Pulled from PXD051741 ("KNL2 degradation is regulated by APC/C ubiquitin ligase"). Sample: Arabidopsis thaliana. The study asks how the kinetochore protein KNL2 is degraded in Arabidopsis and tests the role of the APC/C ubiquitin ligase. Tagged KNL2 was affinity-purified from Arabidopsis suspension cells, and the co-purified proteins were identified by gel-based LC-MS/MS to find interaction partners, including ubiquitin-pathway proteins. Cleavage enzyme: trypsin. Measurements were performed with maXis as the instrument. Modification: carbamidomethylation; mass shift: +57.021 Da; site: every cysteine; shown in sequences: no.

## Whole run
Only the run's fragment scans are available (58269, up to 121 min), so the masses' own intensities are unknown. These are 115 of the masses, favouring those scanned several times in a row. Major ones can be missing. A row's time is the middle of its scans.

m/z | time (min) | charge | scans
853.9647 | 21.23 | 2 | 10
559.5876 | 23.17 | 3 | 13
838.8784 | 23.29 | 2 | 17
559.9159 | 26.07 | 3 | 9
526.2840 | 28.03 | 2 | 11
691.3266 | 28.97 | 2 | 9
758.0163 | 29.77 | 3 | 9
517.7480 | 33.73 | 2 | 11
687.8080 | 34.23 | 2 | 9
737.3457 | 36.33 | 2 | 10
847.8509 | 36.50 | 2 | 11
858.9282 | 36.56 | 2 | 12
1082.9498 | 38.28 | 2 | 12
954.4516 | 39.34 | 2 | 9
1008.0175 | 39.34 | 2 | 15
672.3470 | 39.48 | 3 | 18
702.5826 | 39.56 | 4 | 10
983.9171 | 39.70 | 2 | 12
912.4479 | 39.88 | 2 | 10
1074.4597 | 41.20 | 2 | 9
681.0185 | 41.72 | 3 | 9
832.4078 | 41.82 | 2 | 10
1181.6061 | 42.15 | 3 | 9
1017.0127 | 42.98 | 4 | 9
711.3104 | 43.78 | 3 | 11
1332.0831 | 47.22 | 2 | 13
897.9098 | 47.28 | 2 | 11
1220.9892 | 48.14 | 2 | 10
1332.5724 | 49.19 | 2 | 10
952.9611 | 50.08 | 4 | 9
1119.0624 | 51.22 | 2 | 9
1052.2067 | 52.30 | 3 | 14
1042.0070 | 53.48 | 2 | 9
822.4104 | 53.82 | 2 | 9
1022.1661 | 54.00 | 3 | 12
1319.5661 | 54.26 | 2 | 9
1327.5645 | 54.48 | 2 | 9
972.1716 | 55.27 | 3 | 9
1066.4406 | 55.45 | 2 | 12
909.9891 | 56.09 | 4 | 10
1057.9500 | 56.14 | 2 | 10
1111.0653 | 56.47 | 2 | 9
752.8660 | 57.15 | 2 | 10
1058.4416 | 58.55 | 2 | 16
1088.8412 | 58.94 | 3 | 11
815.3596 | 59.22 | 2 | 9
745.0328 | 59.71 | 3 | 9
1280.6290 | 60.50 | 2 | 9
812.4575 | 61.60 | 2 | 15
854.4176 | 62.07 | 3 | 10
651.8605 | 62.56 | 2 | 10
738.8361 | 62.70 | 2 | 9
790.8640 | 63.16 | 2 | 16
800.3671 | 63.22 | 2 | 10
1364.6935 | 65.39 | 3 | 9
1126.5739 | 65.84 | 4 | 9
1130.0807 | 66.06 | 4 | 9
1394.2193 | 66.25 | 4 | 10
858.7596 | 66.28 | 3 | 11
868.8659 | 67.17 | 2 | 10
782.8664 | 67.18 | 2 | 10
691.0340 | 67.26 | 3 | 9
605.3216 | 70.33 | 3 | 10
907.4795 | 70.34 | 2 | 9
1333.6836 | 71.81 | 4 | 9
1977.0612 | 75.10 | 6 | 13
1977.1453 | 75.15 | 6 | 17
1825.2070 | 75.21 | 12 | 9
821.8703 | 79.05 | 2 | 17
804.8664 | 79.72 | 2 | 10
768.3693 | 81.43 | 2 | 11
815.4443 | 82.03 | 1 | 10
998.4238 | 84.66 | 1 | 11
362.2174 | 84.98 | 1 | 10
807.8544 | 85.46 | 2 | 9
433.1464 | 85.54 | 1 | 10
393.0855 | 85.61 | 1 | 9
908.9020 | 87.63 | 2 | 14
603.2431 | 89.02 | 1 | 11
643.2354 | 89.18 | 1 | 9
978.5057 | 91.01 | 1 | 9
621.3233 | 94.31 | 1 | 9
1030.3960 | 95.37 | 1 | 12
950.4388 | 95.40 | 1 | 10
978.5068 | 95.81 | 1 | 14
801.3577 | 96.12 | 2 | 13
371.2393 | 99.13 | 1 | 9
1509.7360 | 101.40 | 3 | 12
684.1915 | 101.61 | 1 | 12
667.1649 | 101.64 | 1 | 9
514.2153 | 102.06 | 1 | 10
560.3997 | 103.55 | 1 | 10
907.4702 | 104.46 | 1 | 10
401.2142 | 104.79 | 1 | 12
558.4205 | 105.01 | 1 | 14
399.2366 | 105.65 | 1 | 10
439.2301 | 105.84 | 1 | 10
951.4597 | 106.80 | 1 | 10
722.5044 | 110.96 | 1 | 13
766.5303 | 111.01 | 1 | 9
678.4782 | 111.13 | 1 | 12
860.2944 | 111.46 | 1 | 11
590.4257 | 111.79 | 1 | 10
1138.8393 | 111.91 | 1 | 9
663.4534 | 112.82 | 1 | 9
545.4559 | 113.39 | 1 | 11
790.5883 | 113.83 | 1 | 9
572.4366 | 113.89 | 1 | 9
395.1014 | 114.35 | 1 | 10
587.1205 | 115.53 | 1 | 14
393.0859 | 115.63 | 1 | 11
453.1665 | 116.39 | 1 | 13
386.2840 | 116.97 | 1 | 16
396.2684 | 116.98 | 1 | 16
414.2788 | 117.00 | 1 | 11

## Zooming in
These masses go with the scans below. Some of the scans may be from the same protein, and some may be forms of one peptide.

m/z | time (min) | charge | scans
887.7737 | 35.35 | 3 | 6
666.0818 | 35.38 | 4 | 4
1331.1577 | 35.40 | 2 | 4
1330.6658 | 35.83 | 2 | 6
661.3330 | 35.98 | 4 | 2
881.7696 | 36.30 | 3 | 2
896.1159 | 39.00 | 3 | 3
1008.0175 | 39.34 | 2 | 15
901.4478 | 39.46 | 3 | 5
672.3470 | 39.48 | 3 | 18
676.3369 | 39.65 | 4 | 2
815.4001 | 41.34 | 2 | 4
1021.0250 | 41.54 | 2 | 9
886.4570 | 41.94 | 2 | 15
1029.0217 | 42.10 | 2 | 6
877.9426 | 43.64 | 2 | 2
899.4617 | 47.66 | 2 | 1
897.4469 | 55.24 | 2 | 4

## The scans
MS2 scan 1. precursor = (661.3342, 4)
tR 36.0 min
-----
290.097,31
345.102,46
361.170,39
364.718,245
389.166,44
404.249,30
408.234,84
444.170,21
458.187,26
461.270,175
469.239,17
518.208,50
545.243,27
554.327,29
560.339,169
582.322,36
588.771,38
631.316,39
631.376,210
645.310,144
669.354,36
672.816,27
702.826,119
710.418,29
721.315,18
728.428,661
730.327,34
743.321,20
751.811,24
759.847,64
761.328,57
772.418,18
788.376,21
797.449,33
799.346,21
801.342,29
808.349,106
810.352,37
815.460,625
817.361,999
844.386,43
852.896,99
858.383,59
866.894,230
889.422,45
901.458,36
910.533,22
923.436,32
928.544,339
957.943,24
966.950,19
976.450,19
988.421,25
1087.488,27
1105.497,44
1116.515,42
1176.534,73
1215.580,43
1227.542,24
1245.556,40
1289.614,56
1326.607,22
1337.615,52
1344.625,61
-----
Matches: no reliable match

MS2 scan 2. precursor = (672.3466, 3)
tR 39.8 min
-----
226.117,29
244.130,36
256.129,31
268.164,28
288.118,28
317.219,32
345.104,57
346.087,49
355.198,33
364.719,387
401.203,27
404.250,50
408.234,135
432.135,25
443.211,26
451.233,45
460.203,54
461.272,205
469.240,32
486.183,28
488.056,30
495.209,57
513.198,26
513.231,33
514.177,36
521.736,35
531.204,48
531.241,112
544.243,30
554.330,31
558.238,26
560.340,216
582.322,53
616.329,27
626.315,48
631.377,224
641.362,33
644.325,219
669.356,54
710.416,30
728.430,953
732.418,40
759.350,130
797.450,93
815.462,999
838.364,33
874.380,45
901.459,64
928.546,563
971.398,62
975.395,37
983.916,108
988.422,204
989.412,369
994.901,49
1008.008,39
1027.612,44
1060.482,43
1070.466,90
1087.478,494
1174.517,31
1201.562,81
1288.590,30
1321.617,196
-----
Matches: {"DKSEAIDNDVISPAVGSGIK": 0.98}
Explained peaks: [(226.12, "b2-H2O"), (244.13, "b2"), (256.13, "internal-SPA"), (268.16, "internal-PAV"), (288.12, "internal-SEA"), (317.22, "y3"), (345.10, "internal-DND"), (355.20, "internal-SPAV"), (364.72, "y8 2+"), (401.20, "internal-SEAI"), (404.25, "y4"), (408.23, "y9 2+"), (460.20, "b4"), (461.27, "y5"), (469.24, "internal-PAVGSG"), (513.23, "b5-H2O"), (531.24, "b5"), (544.24, "b10 2+"), (560.34, "y6"), (616.33, "a6"), (626.32, "b6-H2O"), (631.38, "y7"), (644.33, "b6"), (710.42, "y8-H2O"), (728.43, "y8"), (759.35, "b7"), (797.45, "y9-H2O"), (815.46, "y9"), (928.55, "y10"), (971.40, "b9-NH3"), (988.42, "b9"), (1027.61, "y11"), (1070.47, "b10-NH3")]

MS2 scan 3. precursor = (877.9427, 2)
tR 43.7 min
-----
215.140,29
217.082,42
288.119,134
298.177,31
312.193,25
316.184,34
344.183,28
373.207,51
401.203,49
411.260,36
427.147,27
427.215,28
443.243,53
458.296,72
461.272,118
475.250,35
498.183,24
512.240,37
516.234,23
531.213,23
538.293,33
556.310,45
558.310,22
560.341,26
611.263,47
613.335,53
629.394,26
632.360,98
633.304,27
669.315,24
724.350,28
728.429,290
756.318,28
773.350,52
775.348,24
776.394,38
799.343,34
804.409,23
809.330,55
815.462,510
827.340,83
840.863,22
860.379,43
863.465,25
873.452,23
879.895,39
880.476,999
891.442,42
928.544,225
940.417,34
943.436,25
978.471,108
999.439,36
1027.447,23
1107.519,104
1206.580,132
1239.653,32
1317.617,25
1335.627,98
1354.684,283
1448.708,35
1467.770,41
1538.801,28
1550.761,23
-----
Relative to scan 2, this peptide measures about 260.15 Da lighter. Recurring here: scan 2's y5, y6, y8, y9 and y10.
Matches: {"SEAIDN(-nh3)DVISPAVGSGIK": 0.70, "other": 0.30}
Explained peaks: [(217.08, "b2"), (288.12, "b3"), (298.18, "internal-ISP"), (373.21, "a4"), (401.20, "b4"), (427.15, "internal-DN(-nh3)DV"), (461.27, "y5"), (516.23, "b5"), (560.34, "y6"), (728.43, "y8"), (799.34, "a8"), (809.33, "b8-H2O"), (815.46, "y9"), (827.34, "b8"), (928.54, "y10"), (940.42, "b9"), (1027.45, "b10"), (1239.65, "y13"), (1354.68, "y14"), (1467.77, "y15"), (1538.80, "y16")]

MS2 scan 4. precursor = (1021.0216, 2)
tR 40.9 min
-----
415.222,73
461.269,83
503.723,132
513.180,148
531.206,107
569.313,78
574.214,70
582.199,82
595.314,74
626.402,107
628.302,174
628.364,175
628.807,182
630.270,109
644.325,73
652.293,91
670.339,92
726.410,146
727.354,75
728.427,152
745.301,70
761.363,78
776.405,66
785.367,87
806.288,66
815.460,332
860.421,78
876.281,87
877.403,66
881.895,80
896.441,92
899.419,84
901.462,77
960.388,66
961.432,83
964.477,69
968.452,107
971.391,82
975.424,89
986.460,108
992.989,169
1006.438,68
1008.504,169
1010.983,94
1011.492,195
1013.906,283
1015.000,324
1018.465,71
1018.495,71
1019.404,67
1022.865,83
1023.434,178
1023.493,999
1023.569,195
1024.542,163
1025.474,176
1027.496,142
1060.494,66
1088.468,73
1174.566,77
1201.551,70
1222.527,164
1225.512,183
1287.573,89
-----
Matches: unknown

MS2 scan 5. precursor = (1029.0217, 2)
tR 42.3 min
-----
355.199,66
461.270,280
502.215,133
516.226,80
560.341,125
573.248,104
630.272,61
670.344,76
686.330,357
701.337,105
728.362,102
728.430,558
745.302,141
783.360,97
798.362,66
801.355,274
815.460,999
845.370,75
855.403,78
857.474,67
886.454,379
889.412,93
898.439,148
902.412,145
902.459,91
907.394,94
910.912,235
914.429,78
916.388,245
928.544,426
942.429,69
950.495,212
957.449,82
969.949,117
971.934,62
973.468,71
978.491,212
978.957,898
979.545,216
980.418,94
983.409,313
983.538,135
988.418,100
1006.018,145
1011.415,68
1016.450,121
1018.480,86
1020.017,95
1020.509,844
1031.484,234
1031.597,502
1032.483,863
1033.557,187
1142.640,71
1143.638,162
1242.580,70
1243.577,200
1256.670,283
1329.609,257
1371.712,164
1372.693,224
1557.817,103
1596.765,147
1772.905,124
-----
Relative to scan 2, the neutral mass is about 42.01 Da heavier. Shared peaks include scan 2's y5, y6, y8, y9 and y10. Moved by the same mass: that scan's b4 to 502.22, b5 to 573.25, b6 to 686.33, b7 to 801.36.
Matches: {"(ac)-DKSEAIDNDVISPAVGSGIK": 0.65, "other": 0.35}
Explained peaks: [(355.20, "internal-SPAV"), (461.27, "y5"), (502.22, "b4"), (560.34, "y6"), (573.25, "b5"), (686.33, "b6"), (728.43, "y8"), (783.36, "b7-H2O"), (801.36, "b7"), (815.46, "y9"), (886.45, "y18 2+"), (928.54, "y10"), (950.50, "y19 2+"), (1020.02, "precursor-H2O 2+"), (1020.51, "precursor-NH3 2+"), (1142.64, "y12"), (1242.58, "b11"), (1256.67, "y13"), (1329.61, "b12"), (1371.71, "y14"), (1596.77, "b15")]

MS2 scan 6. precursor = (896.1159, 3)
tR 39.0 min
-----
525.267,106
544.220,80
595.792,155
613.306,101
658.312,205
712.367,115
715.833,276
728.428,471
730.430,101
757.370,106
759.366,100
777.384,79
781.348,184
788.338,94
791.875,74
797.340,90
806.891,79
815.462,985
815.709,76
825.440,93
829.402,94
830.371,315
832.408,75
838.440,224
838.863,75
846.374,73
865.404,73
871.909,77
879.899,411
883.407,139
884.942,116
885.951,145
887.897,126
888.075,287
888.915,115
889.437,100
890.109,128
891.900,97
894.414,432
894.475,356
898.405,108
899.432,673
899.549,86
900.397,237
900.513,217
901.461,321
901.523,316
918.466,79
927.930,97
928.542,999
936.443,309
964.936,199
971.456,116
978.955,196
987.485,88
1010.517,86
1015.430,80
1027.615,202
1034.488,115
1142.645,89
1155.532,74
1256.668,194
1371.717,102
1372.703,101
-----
Matches: no confident match

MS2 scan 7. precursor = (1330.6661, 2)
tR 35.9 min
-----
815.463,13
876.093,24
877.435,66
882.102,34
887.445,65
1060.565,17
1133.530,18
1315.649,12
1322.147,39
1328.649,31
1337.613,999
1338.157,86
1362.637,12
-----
Matches: {"SSDVEKDKSEAIDNDVISPAVGSGIK": 0.60, "other": 0.40}
Explained peaks: [(815.46, "y9"), (877.44, "y18-H2O 2+"), (1322.15, "precursor-NH3 2+")]

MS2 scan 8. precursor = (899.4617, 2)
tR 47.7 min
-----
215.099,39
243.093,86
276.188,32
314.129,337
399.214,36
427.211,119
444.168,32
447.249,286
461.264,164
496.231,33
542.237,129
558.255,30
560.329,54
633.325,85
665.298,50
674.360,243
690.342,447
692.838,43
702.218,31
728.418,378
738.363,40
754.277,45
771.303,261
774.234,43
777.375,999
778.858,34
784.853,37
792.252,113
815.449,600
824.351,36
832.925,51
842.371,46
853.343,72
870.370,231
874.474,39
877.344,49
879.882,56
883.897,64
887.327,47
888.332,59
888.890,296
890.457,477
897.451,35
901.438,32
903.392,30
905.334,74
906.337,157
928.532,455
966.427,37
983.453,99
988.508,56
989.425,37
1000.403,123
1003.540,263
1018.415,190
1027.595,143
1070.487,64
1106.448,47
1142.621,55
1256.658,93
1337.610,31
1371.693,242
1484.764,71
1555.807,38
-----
Relative to scan 2, the neutral mass is about 217.11 Da lighter. Shared peaks include scan 2's y5, y6, y8, y9, y10 and y11. Shifted by that mass: that scan's b4 to 243.09 (b2 here), b5 to 314.13 (b3 here), b6 to 427.21 (b4 here), b7 to 542.24 (b5 here), b9 to 771.30 (b7 here).
Matches: {"(+26)-SEAIDNDVISPAVGSGIK": 0.70, "other": 0.30}
Explained peaks: [(215.10, "a2"), (243.09, "b2"), (314.13, "b3"), (399.21, "a4"), (427.21, "b4"), (444.17, "internal-DNDV"), (461.26, "y5"), (542.24, "b5"), (560.33, "y6"), (728.42, "y8"), (754.28, "b7-NH3"), (771.30, "b7"), (815.45, "y9"), (842.37, "a8"), (853.34, "b8-NH3"), (870.37, "b8"), (928.53, "y10"), (966.43, "b9-NH3"), (983.45, "b9"), (1027.60, "y11"), (1070.49, "b10"), (1142.62, "y12"), (1256.66, "y13"), (1371.69, "y14"), (1484.76, "y15"), (1555.81, "y16")]

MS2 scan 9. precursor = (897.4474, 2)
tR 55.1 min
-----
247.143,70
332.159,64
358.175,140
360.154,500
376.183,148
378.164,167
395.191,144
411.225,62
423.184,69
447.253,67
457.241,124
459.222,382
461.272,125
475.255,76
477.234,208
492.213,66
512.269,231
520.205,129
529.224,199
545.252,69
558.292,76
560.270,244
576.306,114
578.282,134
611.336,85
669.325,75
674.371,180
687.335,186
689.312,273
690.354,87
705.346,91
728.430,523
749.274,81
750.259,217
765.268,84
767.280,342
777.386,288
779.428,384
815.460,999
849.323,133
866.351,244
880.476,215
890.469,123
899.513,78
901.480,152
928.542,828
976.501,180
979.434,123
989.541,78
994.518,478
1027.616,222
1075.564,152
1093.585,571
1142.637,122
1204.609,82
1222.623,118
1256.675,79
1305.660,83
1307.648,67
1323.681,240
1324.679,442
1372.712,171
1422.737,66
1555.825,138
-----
Compared with scan 2, this peptide measures about 221.14 Da lighter. Shared peaks include that scan's y5, y8, y9, y10 and y11. Moved by the same mass: scan 2's b6 to 423.18 (b4 here), b9 to 767.28 (b7 here).
Matches: {"SEAIDNDVISPAVGSGIK and a sodium ion in place of a proton (+21.982 Da), position not fixed by the fragments": 0.90}
Explained peaks: [(395.19, "a4"), (423.18, "b4"), (461.27, "y5"), (520.21, "b5-H2O"), (728.43, "y8"), (749.27, "b7-H2O"), (750.26, "b7-NH3"), (767.28, "b7"), (815.46, "y9"), (849.32, "b8-NH3"), (866.35, "b8"), (928.54, "y10"), (979.43, "b9"), (1027.62, "y11"), (1142.64, "y12"), (1256.68, "y13"), (1555.83, "y16")]

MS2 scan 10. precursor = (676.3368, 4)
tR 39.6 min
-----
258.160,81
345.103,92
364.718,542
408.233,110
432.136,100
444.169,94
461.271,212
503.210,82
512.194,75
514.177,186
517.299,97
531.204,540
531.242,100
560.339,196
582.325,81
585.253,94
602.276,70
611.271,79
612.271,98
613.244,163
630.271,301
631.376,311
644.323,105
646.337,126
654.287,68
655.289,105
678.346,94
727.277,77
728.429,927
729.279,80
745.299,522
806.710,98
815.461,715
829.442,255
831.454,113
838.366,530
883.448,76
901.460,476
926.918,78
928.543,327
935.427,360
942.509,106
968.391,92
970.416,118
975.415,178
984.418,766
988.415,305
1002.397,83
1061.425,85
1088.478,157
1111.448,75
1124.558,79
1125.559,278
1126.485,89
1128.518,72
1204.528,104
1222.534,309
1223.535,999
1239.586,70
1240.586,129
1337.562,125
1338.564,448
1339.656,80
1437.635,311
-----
Matches: none found

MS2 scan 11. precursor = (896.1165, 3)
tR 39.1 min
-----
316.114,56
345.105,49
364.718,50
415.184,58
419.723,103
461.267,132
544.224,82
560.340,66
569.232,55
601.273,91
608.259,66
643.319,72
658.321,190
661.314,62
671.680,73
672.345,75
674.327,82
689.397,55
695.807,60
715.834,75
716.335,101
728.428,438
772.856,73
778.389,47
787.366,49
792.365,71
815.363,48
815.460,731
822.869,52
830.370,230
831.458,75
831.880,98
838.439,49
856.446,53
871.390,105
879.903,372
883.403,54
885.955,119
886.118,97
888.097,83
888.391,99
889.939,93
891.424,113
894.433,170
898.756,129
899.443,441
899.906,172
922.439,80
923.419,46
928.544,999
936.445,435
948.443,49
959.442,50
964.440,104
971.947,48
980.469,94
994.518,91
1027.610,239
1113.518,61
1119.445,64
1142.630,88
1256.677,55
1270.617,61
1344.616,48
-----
Compared with scan 2, the neutral mass is about 671.31 Da heavier. The peaks in common include that scan's y5, y6, y8, y8 2+, y9, y10 and y11. Moved by the same mass, divided by the ion's charge: that scan's b10 2+ to 879.90 (b16 2+ here).
Matches: {"(+26)-SSDVEKDKSEAIDNDVISPAVGSGIK": 0.60, "other": 0.40}
Explained peaks: [(316.11, "b3"), (345.11, "internal-DND"), (364.72, "y8 2+"), (415.18, "b4"), (461.27, "y5"), (544.22, "b5"), (560.34, "y6"), (658.32, "b12 2+"), (715.83, "b13 2+"), (716.34, "b13 2+ 13C"), (728.43, "y8"), (772.86, "b14 2+"), (815.46, "y9"), (830.37, "b15 2+"), (871.39, "b16-NH3 2+"), (879.90, "b16 2+"), (928.54, "y10"), (936.45, "b17 2+"), (1027.61, "y11"), (1142.63, "y12"), (1256.68, "y13"), (1270.62, "b25 2+")]

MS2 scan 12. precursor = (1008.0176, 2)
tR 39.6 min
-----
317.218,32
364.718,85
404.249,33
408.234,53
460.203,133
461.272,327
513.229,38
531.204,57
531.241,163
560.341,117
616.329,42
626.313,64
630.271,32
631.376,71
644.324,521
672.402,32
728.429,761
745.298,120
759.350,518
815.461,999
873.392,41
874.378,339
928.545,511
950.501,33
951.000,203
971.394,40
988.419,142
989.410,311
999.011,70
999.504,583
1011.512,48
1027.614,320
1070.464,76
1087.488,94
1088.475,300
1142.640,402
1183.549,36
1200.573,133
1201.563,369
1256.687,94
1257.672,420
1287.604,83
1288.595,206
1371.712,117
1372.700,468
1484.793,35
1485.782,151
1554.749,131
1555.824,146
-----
The same neutral mass as scan 2, at another charge and at about the same time. The peaks in common include that scan's y4, y5, y6, y7, y8, y9, y10 and y11.
Matches: {"DKSEAIDNDVISPAVGSGIK": 0.99}
Explained peaks: [(317.22, "y3"), (404.25, "y4"), (460.20, "b4"), (461.27, "y5"), (513.23, "b5-H2O"), (531.24, "b5"), (560.34, "y6"), (616.33, "a6"), (626.31, "b6-H2O"), (631.38, "y7"), (644.32, "b6"), (728.43, "y8"), (759.35, "b7"), (815.46, "y9"), (873.39, "b8"), (928.55, "y10"), (950.50, "y19 2+"), (971.39, "b9-NH3"), (988.42, "b9"), (999.01, "precursor-H2O 2+"), (999.50, "precursor-NH3 2+"), (1027.61, "y11"), (1070.46, "b10-NH3"), (1087.49, "b10"), (1142.64, "y12"), (1183.55, "b11-NH3"), (1200.57, "b11"), (1256.69, "y13"), (1287.60, "b12"), (1371.71, "y14"), (1484.79, "y15"), (1554.75, "b15"), (1555.82, "y16")]

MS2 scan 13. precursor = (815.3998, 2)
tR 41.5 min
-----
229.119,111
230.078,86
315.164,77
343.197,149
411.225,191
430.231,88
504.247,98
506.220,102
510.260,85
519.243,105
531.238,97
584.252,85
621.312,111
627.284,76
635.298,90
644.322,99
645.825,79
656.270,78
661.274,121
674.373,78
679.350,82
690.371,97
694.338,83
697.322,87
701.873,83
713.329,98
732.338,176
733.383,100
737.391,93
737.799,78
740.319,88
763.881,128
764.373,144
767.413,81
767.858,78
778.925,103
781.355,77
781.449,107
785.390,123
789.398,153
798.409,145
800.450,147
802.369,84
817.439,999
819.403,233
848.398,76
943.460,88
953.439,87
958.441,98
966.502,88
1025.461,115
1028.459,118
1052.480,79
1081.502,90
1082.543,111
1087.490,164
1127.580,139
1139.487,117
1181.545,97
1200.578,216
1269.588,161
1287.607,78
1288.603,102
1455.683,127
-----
Against scan 2, this peptide measures about 385.23 Da lighter. Shared peaks include that scan's b5 and b6. Shifted by that mass: scan 2's y8 to 343.20 (y4 here), y9 to 430.23 (y5 here).
Matches: {"DKSEAIDNDVISPAVG": 0.90}
Explained peaks: [(343.20, "y4"), (430.23, "y5"), (531.24, "b5"), (635.30, "b12-H2O 2+"), (644.32, "b6"), (1082.54, "y11-NH3"), (1087.49, "b10"), (1200.58, "b11"), (1269.59, "b12-H2O"), (1287.61, "b12"), (1288.60, "b12 13C"), (1455.68, "b14")]

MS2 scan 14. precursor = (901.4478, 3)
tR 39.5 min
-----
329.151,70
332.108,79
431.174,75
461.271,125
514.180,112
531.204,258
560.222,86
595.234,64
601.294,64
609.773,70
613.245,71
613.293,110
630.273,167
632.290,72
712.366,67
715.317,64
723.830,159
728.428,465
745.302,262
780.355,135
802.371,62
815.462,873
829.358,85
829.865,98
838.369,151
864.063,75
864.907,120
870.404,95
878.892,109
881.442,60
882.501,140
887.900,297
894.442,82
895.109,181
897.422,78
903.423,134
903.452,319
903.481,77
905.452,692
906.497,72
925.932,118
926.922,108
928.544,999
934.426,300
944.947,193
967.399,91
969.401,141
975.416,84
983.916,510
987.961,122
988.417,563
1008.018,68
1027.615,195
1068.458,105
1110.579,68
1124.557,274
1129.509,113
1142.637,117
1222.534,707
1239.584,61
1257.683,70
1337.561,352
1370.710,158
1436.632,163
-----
Matches: none found

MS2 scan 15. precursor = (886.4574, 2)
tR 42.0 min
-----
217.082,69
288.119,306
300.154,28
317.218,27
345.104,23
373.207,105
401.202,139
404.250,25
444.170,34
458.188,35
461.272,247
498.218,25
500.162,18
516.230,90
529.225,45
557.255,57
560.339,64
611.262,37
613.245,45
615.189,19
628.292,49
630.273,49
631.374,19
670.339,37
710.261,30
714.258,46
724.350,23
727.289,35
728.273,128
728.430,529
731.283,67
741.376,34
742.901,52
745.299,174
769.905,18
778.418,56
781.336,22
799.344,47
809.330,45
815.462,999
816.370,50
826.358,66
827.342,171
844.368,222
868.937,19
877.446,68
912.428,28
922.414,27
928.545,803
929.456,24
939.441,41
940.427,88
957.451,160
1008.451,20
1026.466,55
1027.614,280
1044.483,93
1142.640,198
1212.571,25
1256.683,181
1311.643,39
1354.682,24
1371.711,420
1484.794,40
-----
Relative to scan 9, this peptide measures about 21.98 Da lighter. Shared peaks include scan 9's y5, y8, y9, y10, y11, y12 and y13. Moved by the same mass: that scan's b4 to 401.20, b7 to 745.30, b8 to 844.37, b9 to 957.45.
Matches: {"SEAIDNDVISPAVGSGIK": 0.99}
Explained peaks: [(217.08, "b2"), (288.12, "b3"), (300.15, "internal-AID"), (317.22, "y3"), (345.10, "internal-DND"), (373.21, "a4"), (401.20, "b4"), (404.25, "y4"), (444.17, "internal-DNDV"), (458.19, "internal-IDND"), (461.27, "y5"), (498.22, "b5-H2O"), (516.23, "b5"), (560.34, "y6"), (613.25, "b6-NH3"), (630.27, "b6"), (631.37, "y7"), (727.29, "b7-H2O"), (728.27, "b7-NH3"), (728.43, "y8"), (742.90, "y15 2+"), (745.30, "b7"), (769.91, "y16-NH3 2+"), (778.42, "y16 2+"), (815.46, "y9"), (816.37, "a8"), (826.36, "b8-H2O"), (827.34, "b8-NH3"), (844.37, "b8"), (877.45, "precursor-H2O 2+"), (928.55, "y10"), (929.46, "a9"), (939.44, "b9-H2O"), (940.43, "b9-NH3"), (957.45, "b9"), (1026.47, "b10-H2O"), (1027.61, "y11"), (1044.48, "b10"), (1142.64, "y12"), (1212.57, "b12"), (1256.68, "y13"), (1311.64, "b13"), (1354.68, "y14-NH3"), (1371.71, "y14"), (1484.79, "y15")]

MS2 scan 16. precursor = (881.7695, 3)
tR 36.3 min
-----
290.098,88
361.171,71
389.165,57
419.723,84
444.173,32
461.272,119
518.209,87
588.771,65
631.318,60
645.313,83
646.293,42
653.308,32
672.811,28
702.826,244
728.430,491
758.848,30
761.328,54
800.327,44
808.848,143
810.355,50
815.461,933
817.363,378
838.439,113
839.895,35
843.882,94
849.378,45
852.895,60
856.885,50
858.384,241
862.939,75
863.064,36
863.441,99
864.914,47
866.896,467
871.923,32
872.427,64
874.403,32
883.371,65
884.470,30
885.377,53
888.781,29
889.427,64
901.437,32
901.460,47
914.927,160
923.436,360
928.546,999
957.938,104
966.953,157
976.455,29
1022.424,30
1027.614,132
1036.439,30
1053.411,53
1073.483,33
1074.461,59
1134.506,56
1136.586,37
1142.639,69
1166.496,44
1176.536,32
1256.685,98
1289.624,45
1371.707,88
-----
Relative to scan 12, the neutral mass is about 628.27 Da heavier. Shared peaks include scan 12's y5, y8, y9, y10, y11 and y12.
Matches: {"SSDVEKDKSEAIDN(-nh3)DVISPAVGSGIK": 0.75, "other": 0.25}
Explained peaks: [(290.10, "b3"), (361.17, "a4"), (389.17, "b4"), (461.27, "y5"), (518.21, "b5"), (588.77, "b11 2+"), (645.31, "b12 2+"), (702.83, "b13 2+"), (728.43, "y8"), (761.33, "b7"), (808.85, "b15 2+"), (815.46, "y9"), (849.38, "b16-H2O 2+"), (858.38, "b16 2+"), (889.43, "b8"), (914.93, "b17 2+"), (928.55, "y10"), (976.46, "b9"), (1027.61, "y11"), (1142.64, "y12"), (1176.54, "b11"), (1289.62, "b12")]

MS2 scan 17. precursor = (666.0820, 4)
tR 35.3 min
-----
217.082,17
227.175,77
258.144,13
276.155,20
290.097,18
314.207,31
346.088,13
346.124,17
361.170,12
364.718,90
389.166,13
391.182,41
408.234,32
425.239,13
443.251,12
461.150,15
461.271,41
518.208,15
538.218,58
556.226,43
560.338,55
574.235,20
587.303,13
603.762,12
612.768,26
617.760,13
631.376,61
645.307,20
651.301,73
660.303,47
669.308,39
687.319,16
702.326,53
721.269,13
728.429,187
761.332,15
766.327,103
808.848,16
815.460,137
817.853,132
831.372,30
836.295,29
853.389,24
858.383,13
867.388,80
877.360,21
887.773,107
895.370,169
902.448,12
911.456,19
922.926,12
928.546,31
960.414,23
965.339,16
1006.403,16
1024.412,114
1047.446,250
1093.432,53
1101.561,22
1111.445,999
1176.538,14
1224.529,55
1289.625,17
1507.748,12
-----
Relative to scan 12, this peptide measures about 646.28 Da heavier. Shared peaks include that scan's y5, y6, y7, y8, y9 and y10.
Matches: {"SSDVEKDKSEAIDN(deam)DVISPAVGSGIK": 0.95}
Explained peaks: [(258.14, "internal-SGI"), (290.10, "b3"), (346.09, "internal-DN(deam)D"), (361.17, "a4"), (364.72, "y8 2+"), (389.17, "b4"), (408.23, "y9 2+"), (461.27, "y5"), (518.21, "b5"), (560.34, "y6"), (631.38, "y7"), (728.43, "y8"), (761.33, "b7"), (808.85, "b15-H2O 2+"), (815.46, "y9"), (817.85, "b15 2+"), (858.38, "b16-H2O 2+"), (867.39, "b16 2+"), (887.77, "precursor 3+"), (928.55, "y10"), (1176.54, "b11"), (1289.63, "b12")]

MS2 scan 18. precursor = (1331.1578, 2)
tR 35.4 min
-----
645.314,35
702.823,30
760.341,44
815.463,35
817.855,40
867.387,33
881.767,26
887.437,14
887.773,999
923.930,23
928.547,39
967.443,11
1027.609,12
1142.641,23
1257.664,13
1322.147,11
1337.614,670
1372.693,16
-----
Same neutral mass as scan 17, in a different charge state and at about the same time. Shared peaks include scan 17's b15 2+, b16 2+, y9 and y10.
Matches: {"SSDVEKDKSEAIDN(deam)DVISPAVGSGIK": 0.90}
Explained peaks: [(702.82, "b13 2+"), (760.34, "b14 2+"), (815.46, "y9"), (817.86, "b15 2+"), (867.39, "b16 2+"), (923.93, "b17 2+"), (928.55, "y10"), (967.44, "b18 2+"), (1027.61, "y11"), (1142.64, "y12"), (1257.66, "y13"), (1322.15, "precursor-H2O 2+"), (1372.69, "y14")]

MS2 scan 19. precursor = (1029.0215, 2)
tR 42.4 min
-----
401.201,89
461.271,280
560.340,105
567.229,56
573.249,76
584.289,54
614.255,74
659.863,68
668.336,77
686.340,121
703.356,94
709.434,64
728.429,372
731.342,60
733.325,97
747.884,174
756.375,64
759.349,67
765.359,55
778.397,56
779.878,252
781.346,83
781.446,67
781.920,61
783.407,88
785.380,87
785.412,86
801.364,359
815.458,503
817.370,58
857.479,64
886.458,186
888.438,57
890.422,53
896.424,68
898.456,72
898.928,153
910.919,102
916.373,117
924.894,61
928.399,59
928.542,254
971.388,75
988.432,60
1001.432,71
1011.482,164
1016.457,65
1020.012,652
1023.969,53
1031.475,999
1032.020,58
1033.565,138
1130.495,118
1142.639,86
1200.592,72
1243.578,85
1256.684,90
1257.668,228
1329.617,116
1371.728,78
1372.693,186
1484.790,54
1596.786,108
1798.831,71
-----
Against scan 12, this peptide measures about 42.01 Da heavier. The peaks in common include that scan's y6, y8, y9, y10, y12, y13, y14 and y15. Moved by the same mass: scan 12's b5 to 573.25, b6 to 686.34, b7 to 801.36, b12 to 1329.62, b15 to 1596.79.
Matches: {"(ac)-DKSEAIDNDVISPAVGSGIK": 0.75, "other": 0.25}
Explained peaks: [(401.20, "internal-SEAI"), (461.27, "y5"), (560.34, "y6"), (573.25, "b5"), (668.34, "b6-H2O"), (686.34, "b6"), (728.43, "y8"), (801.36, "b7"), (815.46, "y9"), (886.46, "y18 2+"), (890.42, "b18-H2O 2+"), (928.54, "y10"), (1020.01, "precursor-H2O 2+"), (1142.64, "y12"), (1256.68, "y13"), (1329.62, "b12"), (1371.73, "y14"), (1484.79, "y15"), (1596.79, "b15")]

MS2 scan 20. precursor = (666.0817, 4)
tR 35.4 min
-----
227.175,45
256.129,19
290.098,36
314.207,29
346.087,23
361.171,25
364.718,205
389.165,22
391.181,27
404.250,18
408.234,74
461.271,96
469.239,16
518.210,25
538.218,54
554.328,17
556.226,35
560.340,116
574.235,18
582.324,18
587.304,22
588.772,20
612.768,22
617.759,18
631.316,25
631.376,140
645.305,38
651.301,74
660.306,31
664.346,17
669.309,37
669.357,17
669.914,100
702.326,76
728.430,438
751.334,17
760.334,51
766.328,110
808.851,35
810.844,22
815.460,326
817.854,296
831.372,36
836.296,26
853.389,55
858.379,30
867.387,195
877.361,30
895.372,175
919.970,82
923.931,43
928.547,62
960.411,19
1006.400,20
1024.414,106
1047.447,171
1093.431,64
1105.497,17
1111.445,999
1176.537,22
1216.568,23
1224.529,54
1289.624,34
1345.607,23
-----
The same precursor as scan 17 and at about the same time. Shared peaks include that scan's y5, y6, y7, y8, y8 2+, y9, y9 2+ and y10.
Matches: {"SSDVEKDKSEAIDN(deam)DVISPAVGSGIK": 0.95}
Explained peaks: [(256.13, "internal-SPA"), (290.10, "b3"), (346.09, "internal-DN(deam)D"), (361.17, "a4"), (364.72, "y8 2+"), (389.17, "b4"), (404.25, "y4"), (408.23, "y9 2+"), (461.27, "y5"), (469.24, "internal-PAVGSG"), (518.21, "b5"), (560.34, "y6"), (588.77, "b11 2+"), (631.38, "y7"), (728.43, "y8"), (751.33, "b14-H2O 2+"), (760.33, "b14 2+"), (808.85, "b15-H2O 2+"), (815.46, "y9"), (817.85, "b15 2+"), (858.38, "b16-H2O 2+"), (867.39, "b16 2+"), (923.93, "b17 2+"), (928.55, "y10"), (1105.50, "b10"), (1176.54, "b11"), (1289.62, "b12")]

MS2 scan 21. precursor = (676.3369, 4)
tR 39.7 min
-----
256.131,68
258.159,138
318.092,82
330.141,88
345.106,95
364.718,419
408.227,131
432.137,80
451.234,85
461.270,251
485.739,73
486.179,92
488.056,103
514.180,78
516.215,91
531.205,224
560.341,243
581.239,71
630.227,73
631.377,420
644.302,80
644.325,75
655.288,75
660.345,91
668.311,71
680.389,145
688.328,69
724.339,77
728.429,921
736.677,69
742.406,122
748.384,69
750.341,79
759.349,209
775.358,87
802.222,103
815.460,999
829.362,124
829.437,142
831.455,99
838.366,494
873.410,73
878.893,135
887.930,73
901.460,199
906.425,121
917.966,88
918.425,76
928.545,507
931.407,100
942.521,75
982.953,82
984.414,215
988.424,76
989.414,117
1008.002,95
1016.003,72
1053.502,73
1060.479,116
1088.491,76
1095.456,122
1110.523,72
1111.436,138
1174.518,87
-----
Matches: {"(ac)-SSDVEKDKSEAIDNDVISPAVGSGIK": 0.25, "other": 0.75}
Explained peaks: [(256.13, "internal-SPA"), (345.11, "internal-DND"), (364.72, "y8 2+"), (461.27, "y5"), (560.34, "y6"), (631.38, "y7"), (728.43, "y8"), (815.46, "y9"), (829.36, "b15-H2O 2+"), (838.37, "b15 2+"), (878.89, "b16-H2O 2+"), (928.55, "y10")]

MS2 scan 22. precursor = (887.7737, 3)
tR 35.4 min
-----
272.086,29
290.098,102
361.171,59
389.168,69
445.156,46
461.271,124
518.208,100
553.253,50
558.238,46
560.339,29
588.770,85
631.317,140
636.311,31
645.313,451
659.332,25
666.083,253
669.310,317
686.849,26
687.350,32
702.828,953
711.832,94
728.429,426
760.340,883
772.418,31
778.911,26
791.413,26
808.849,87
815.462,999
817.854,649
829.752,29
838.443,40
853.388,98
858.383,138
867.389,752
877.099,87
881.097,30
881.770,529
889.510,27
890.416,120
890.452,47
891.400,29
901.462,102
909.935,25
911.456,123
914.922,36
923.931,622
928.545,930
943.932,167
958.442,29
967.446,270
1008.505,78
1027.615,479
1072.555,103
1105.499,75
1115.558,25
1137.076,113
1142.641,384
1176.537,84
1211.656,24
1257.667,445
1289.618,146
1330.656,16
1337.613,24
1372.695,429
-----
The same neutral mass as scan 17, in a different charge state and at about the same time. The peaks in common include scan 17's b12, b15 2+, b16 2+, y5, y6, y8, y9 and y10.
Matches: {"SSDVEKDKSEAIDN(deam)DVISPAVGSGIK": 0.99}
Explained peaks: [(272.09, "b3-H2O"), (290.10, "b3"), (361.17, "a4"), (389.17, "b4"), (445.16, "internal-DN(deam)DV"), (461.27, "y5"), (518.21, "b5"), (553.25, "b10 2+"), (560.34, "y6"), (588.77, "b11 2+"), (636.31, "b12-H2O 2+"), (645.31, "b12 2+"), (686.85, "y14 2+"), (687.35, "y14 2+ 13C"), (702.83, "b13 2+"), (728.43, "y8"), (760.34, "b14 2+"), (778.91, "y16 2+"), (791.41, "y23 3+"), (808.85, "b15-H2O 2+"), (815.46, "y9"), (817.85, "b15 2+"), (829.75, "y24 3+"), (858.38, "b16-H2O 2+"), (867.39, "b16 2+"), (881.77, "precursor-H2O 3+"), (914.92, "b17-H2O 2+"), (923.93, "b17 2+"), (928.55, "y10"), (958.44, "b9-H2O"), (967.45, "b18 2+"), (1008.51, "y20 2+"), (1027.62, "y11"), (1072.56, "y21 2+"), (1105.50, "b10"), (1137.08, "y22 2+"), (1142.64, "y12"), (1176.54, "b11"), (1257.67, "y13"), (1289.62, "b12"), (1372.70, "y14")]

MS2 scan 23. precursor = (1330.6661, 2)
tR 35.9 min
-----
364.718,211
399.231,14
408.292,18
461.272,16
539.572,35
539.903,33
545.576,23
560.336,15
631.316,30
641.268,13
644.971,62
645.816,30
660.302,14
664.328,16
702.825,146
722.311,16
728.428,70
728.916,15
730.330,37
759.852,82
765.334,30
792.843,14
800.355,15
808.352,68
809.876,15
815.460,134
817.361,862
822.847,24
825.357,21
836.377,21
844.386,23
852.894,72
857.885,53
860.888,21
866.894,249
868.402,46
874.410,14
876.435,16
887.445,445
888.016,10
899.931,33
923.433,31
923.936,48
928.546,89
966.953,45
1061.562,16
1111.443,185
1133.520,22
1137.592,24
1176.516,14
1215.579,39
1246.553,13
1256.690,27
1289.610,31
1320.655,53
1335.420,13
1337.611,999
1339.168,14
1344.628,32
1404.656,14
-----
Against scan 20, this peptide measures about 0.98 Da lighter. Shared peaks include that scan's b12, y5, y6, y8, y9 and y10. Shifted by that mass, divided by the ion's charge: scan 20's b14 2+ to 759.85, b15 2+ to 817.36, b16 2+ to 866.89, b17 2+ to 923.43.
Matches: {"SSDVEKDKSEAIDNDVISPAVGSGIK": 0.90}
Explained peaks: [(461.27, "y5"), (560.34, "y6"), (702.83, "b13 2+"), (728.43, "y8"), (759.85, "b14 2+"), (808.35, "b15-H2O 2+"), (815.46, "y9"), (817.36, "b15 2+"), (857.89, "b16-H2O 2+"), (866.89, "b16 2+"), (923.43, "b17 2+"), (923.94, "b17 2+ 13C"), (928.55, "y10"), (966.95, "b18 2+"), (1256.69, "y13"), (1289.61, "b12"), (1404.66, "b13")]

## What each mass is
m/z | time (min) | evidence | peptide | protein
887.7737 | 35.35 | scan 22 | SSDVEKDKSEAIDN(deam)DVISPAVGSGIK | KNL2
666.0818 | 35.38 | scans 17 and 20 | SSDVEKDKSEAIDN(deam)DVISPAVGSGIK | KNL2
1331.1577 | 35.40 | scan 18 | SSDVEKDKSEAIDN(deam)DVISPAVGSGIK | KNL2
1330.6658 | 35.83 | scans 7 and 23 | SSDVEKDKSEAIDNDVISPAVGSGIK | KNL2
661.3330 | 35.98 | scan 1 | unknown | -
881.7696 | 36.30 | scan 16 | SSDVEKDKSEAIDN(-nh3)DVISPAVGSGIK (uncertain) | KNL2, if the peptide is right
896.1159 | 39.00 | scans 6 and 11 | (+26)-SSDVEKDKSEAIDNDVISPAVGSGIK (uncertain) | KNL2, if the peptide is right
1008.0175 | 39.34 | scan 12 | DKSEAIDNDVISPAVGSGIK | KNL2
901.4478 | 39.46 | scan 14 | unknown | -
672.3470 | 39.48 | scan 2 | DKSEAIDNDVISPAVGSGIK | KNL2
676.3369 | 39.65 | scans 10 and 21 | (ac)-SSDVEKDKSEAIDNDVISPAVGSGIK (only a guess) | KNL2, if the peptide is right
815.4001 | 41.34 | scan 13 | DKSEAIDNDVISPAVG | KNL2
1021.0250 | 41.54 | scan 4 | unknown | -
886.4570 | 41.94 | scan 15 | SEAIDNDVISPAVGSGIK | KNL2
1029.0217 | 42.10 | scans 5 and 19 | (ac)-DKSEAIDNDVISPAVGSGIK (uncertain) | KNL2, if the peptide is right
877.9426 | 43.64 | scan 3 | SEAIDN(-nh3)DVISPAVGSGIK (uncertain) | KNL2, if the peptide is right
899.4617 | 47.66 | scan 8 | (+26)-SEAIDNDVISPAVGSGIK (uncertain) | KNL2, if the peptide is right
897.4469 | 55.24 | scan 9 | SEAIDNDVISPAVGSGIK with a sodium ion in place of a proton (+21.982 Da) (unlocalised) | KNL2

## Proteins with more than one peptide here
- Scans 2, 9, 12, 13, 15, 17, 18, 20, 22 and 23: 4 peptides of Kinetochore-associated protein KNL-2 homolog (KNL2, F4KCE9). These scans cover residues 267-292 of its 598 residues. Scans 3, 5, 7, 8, 11, 16, 19 and 21 may belong here too.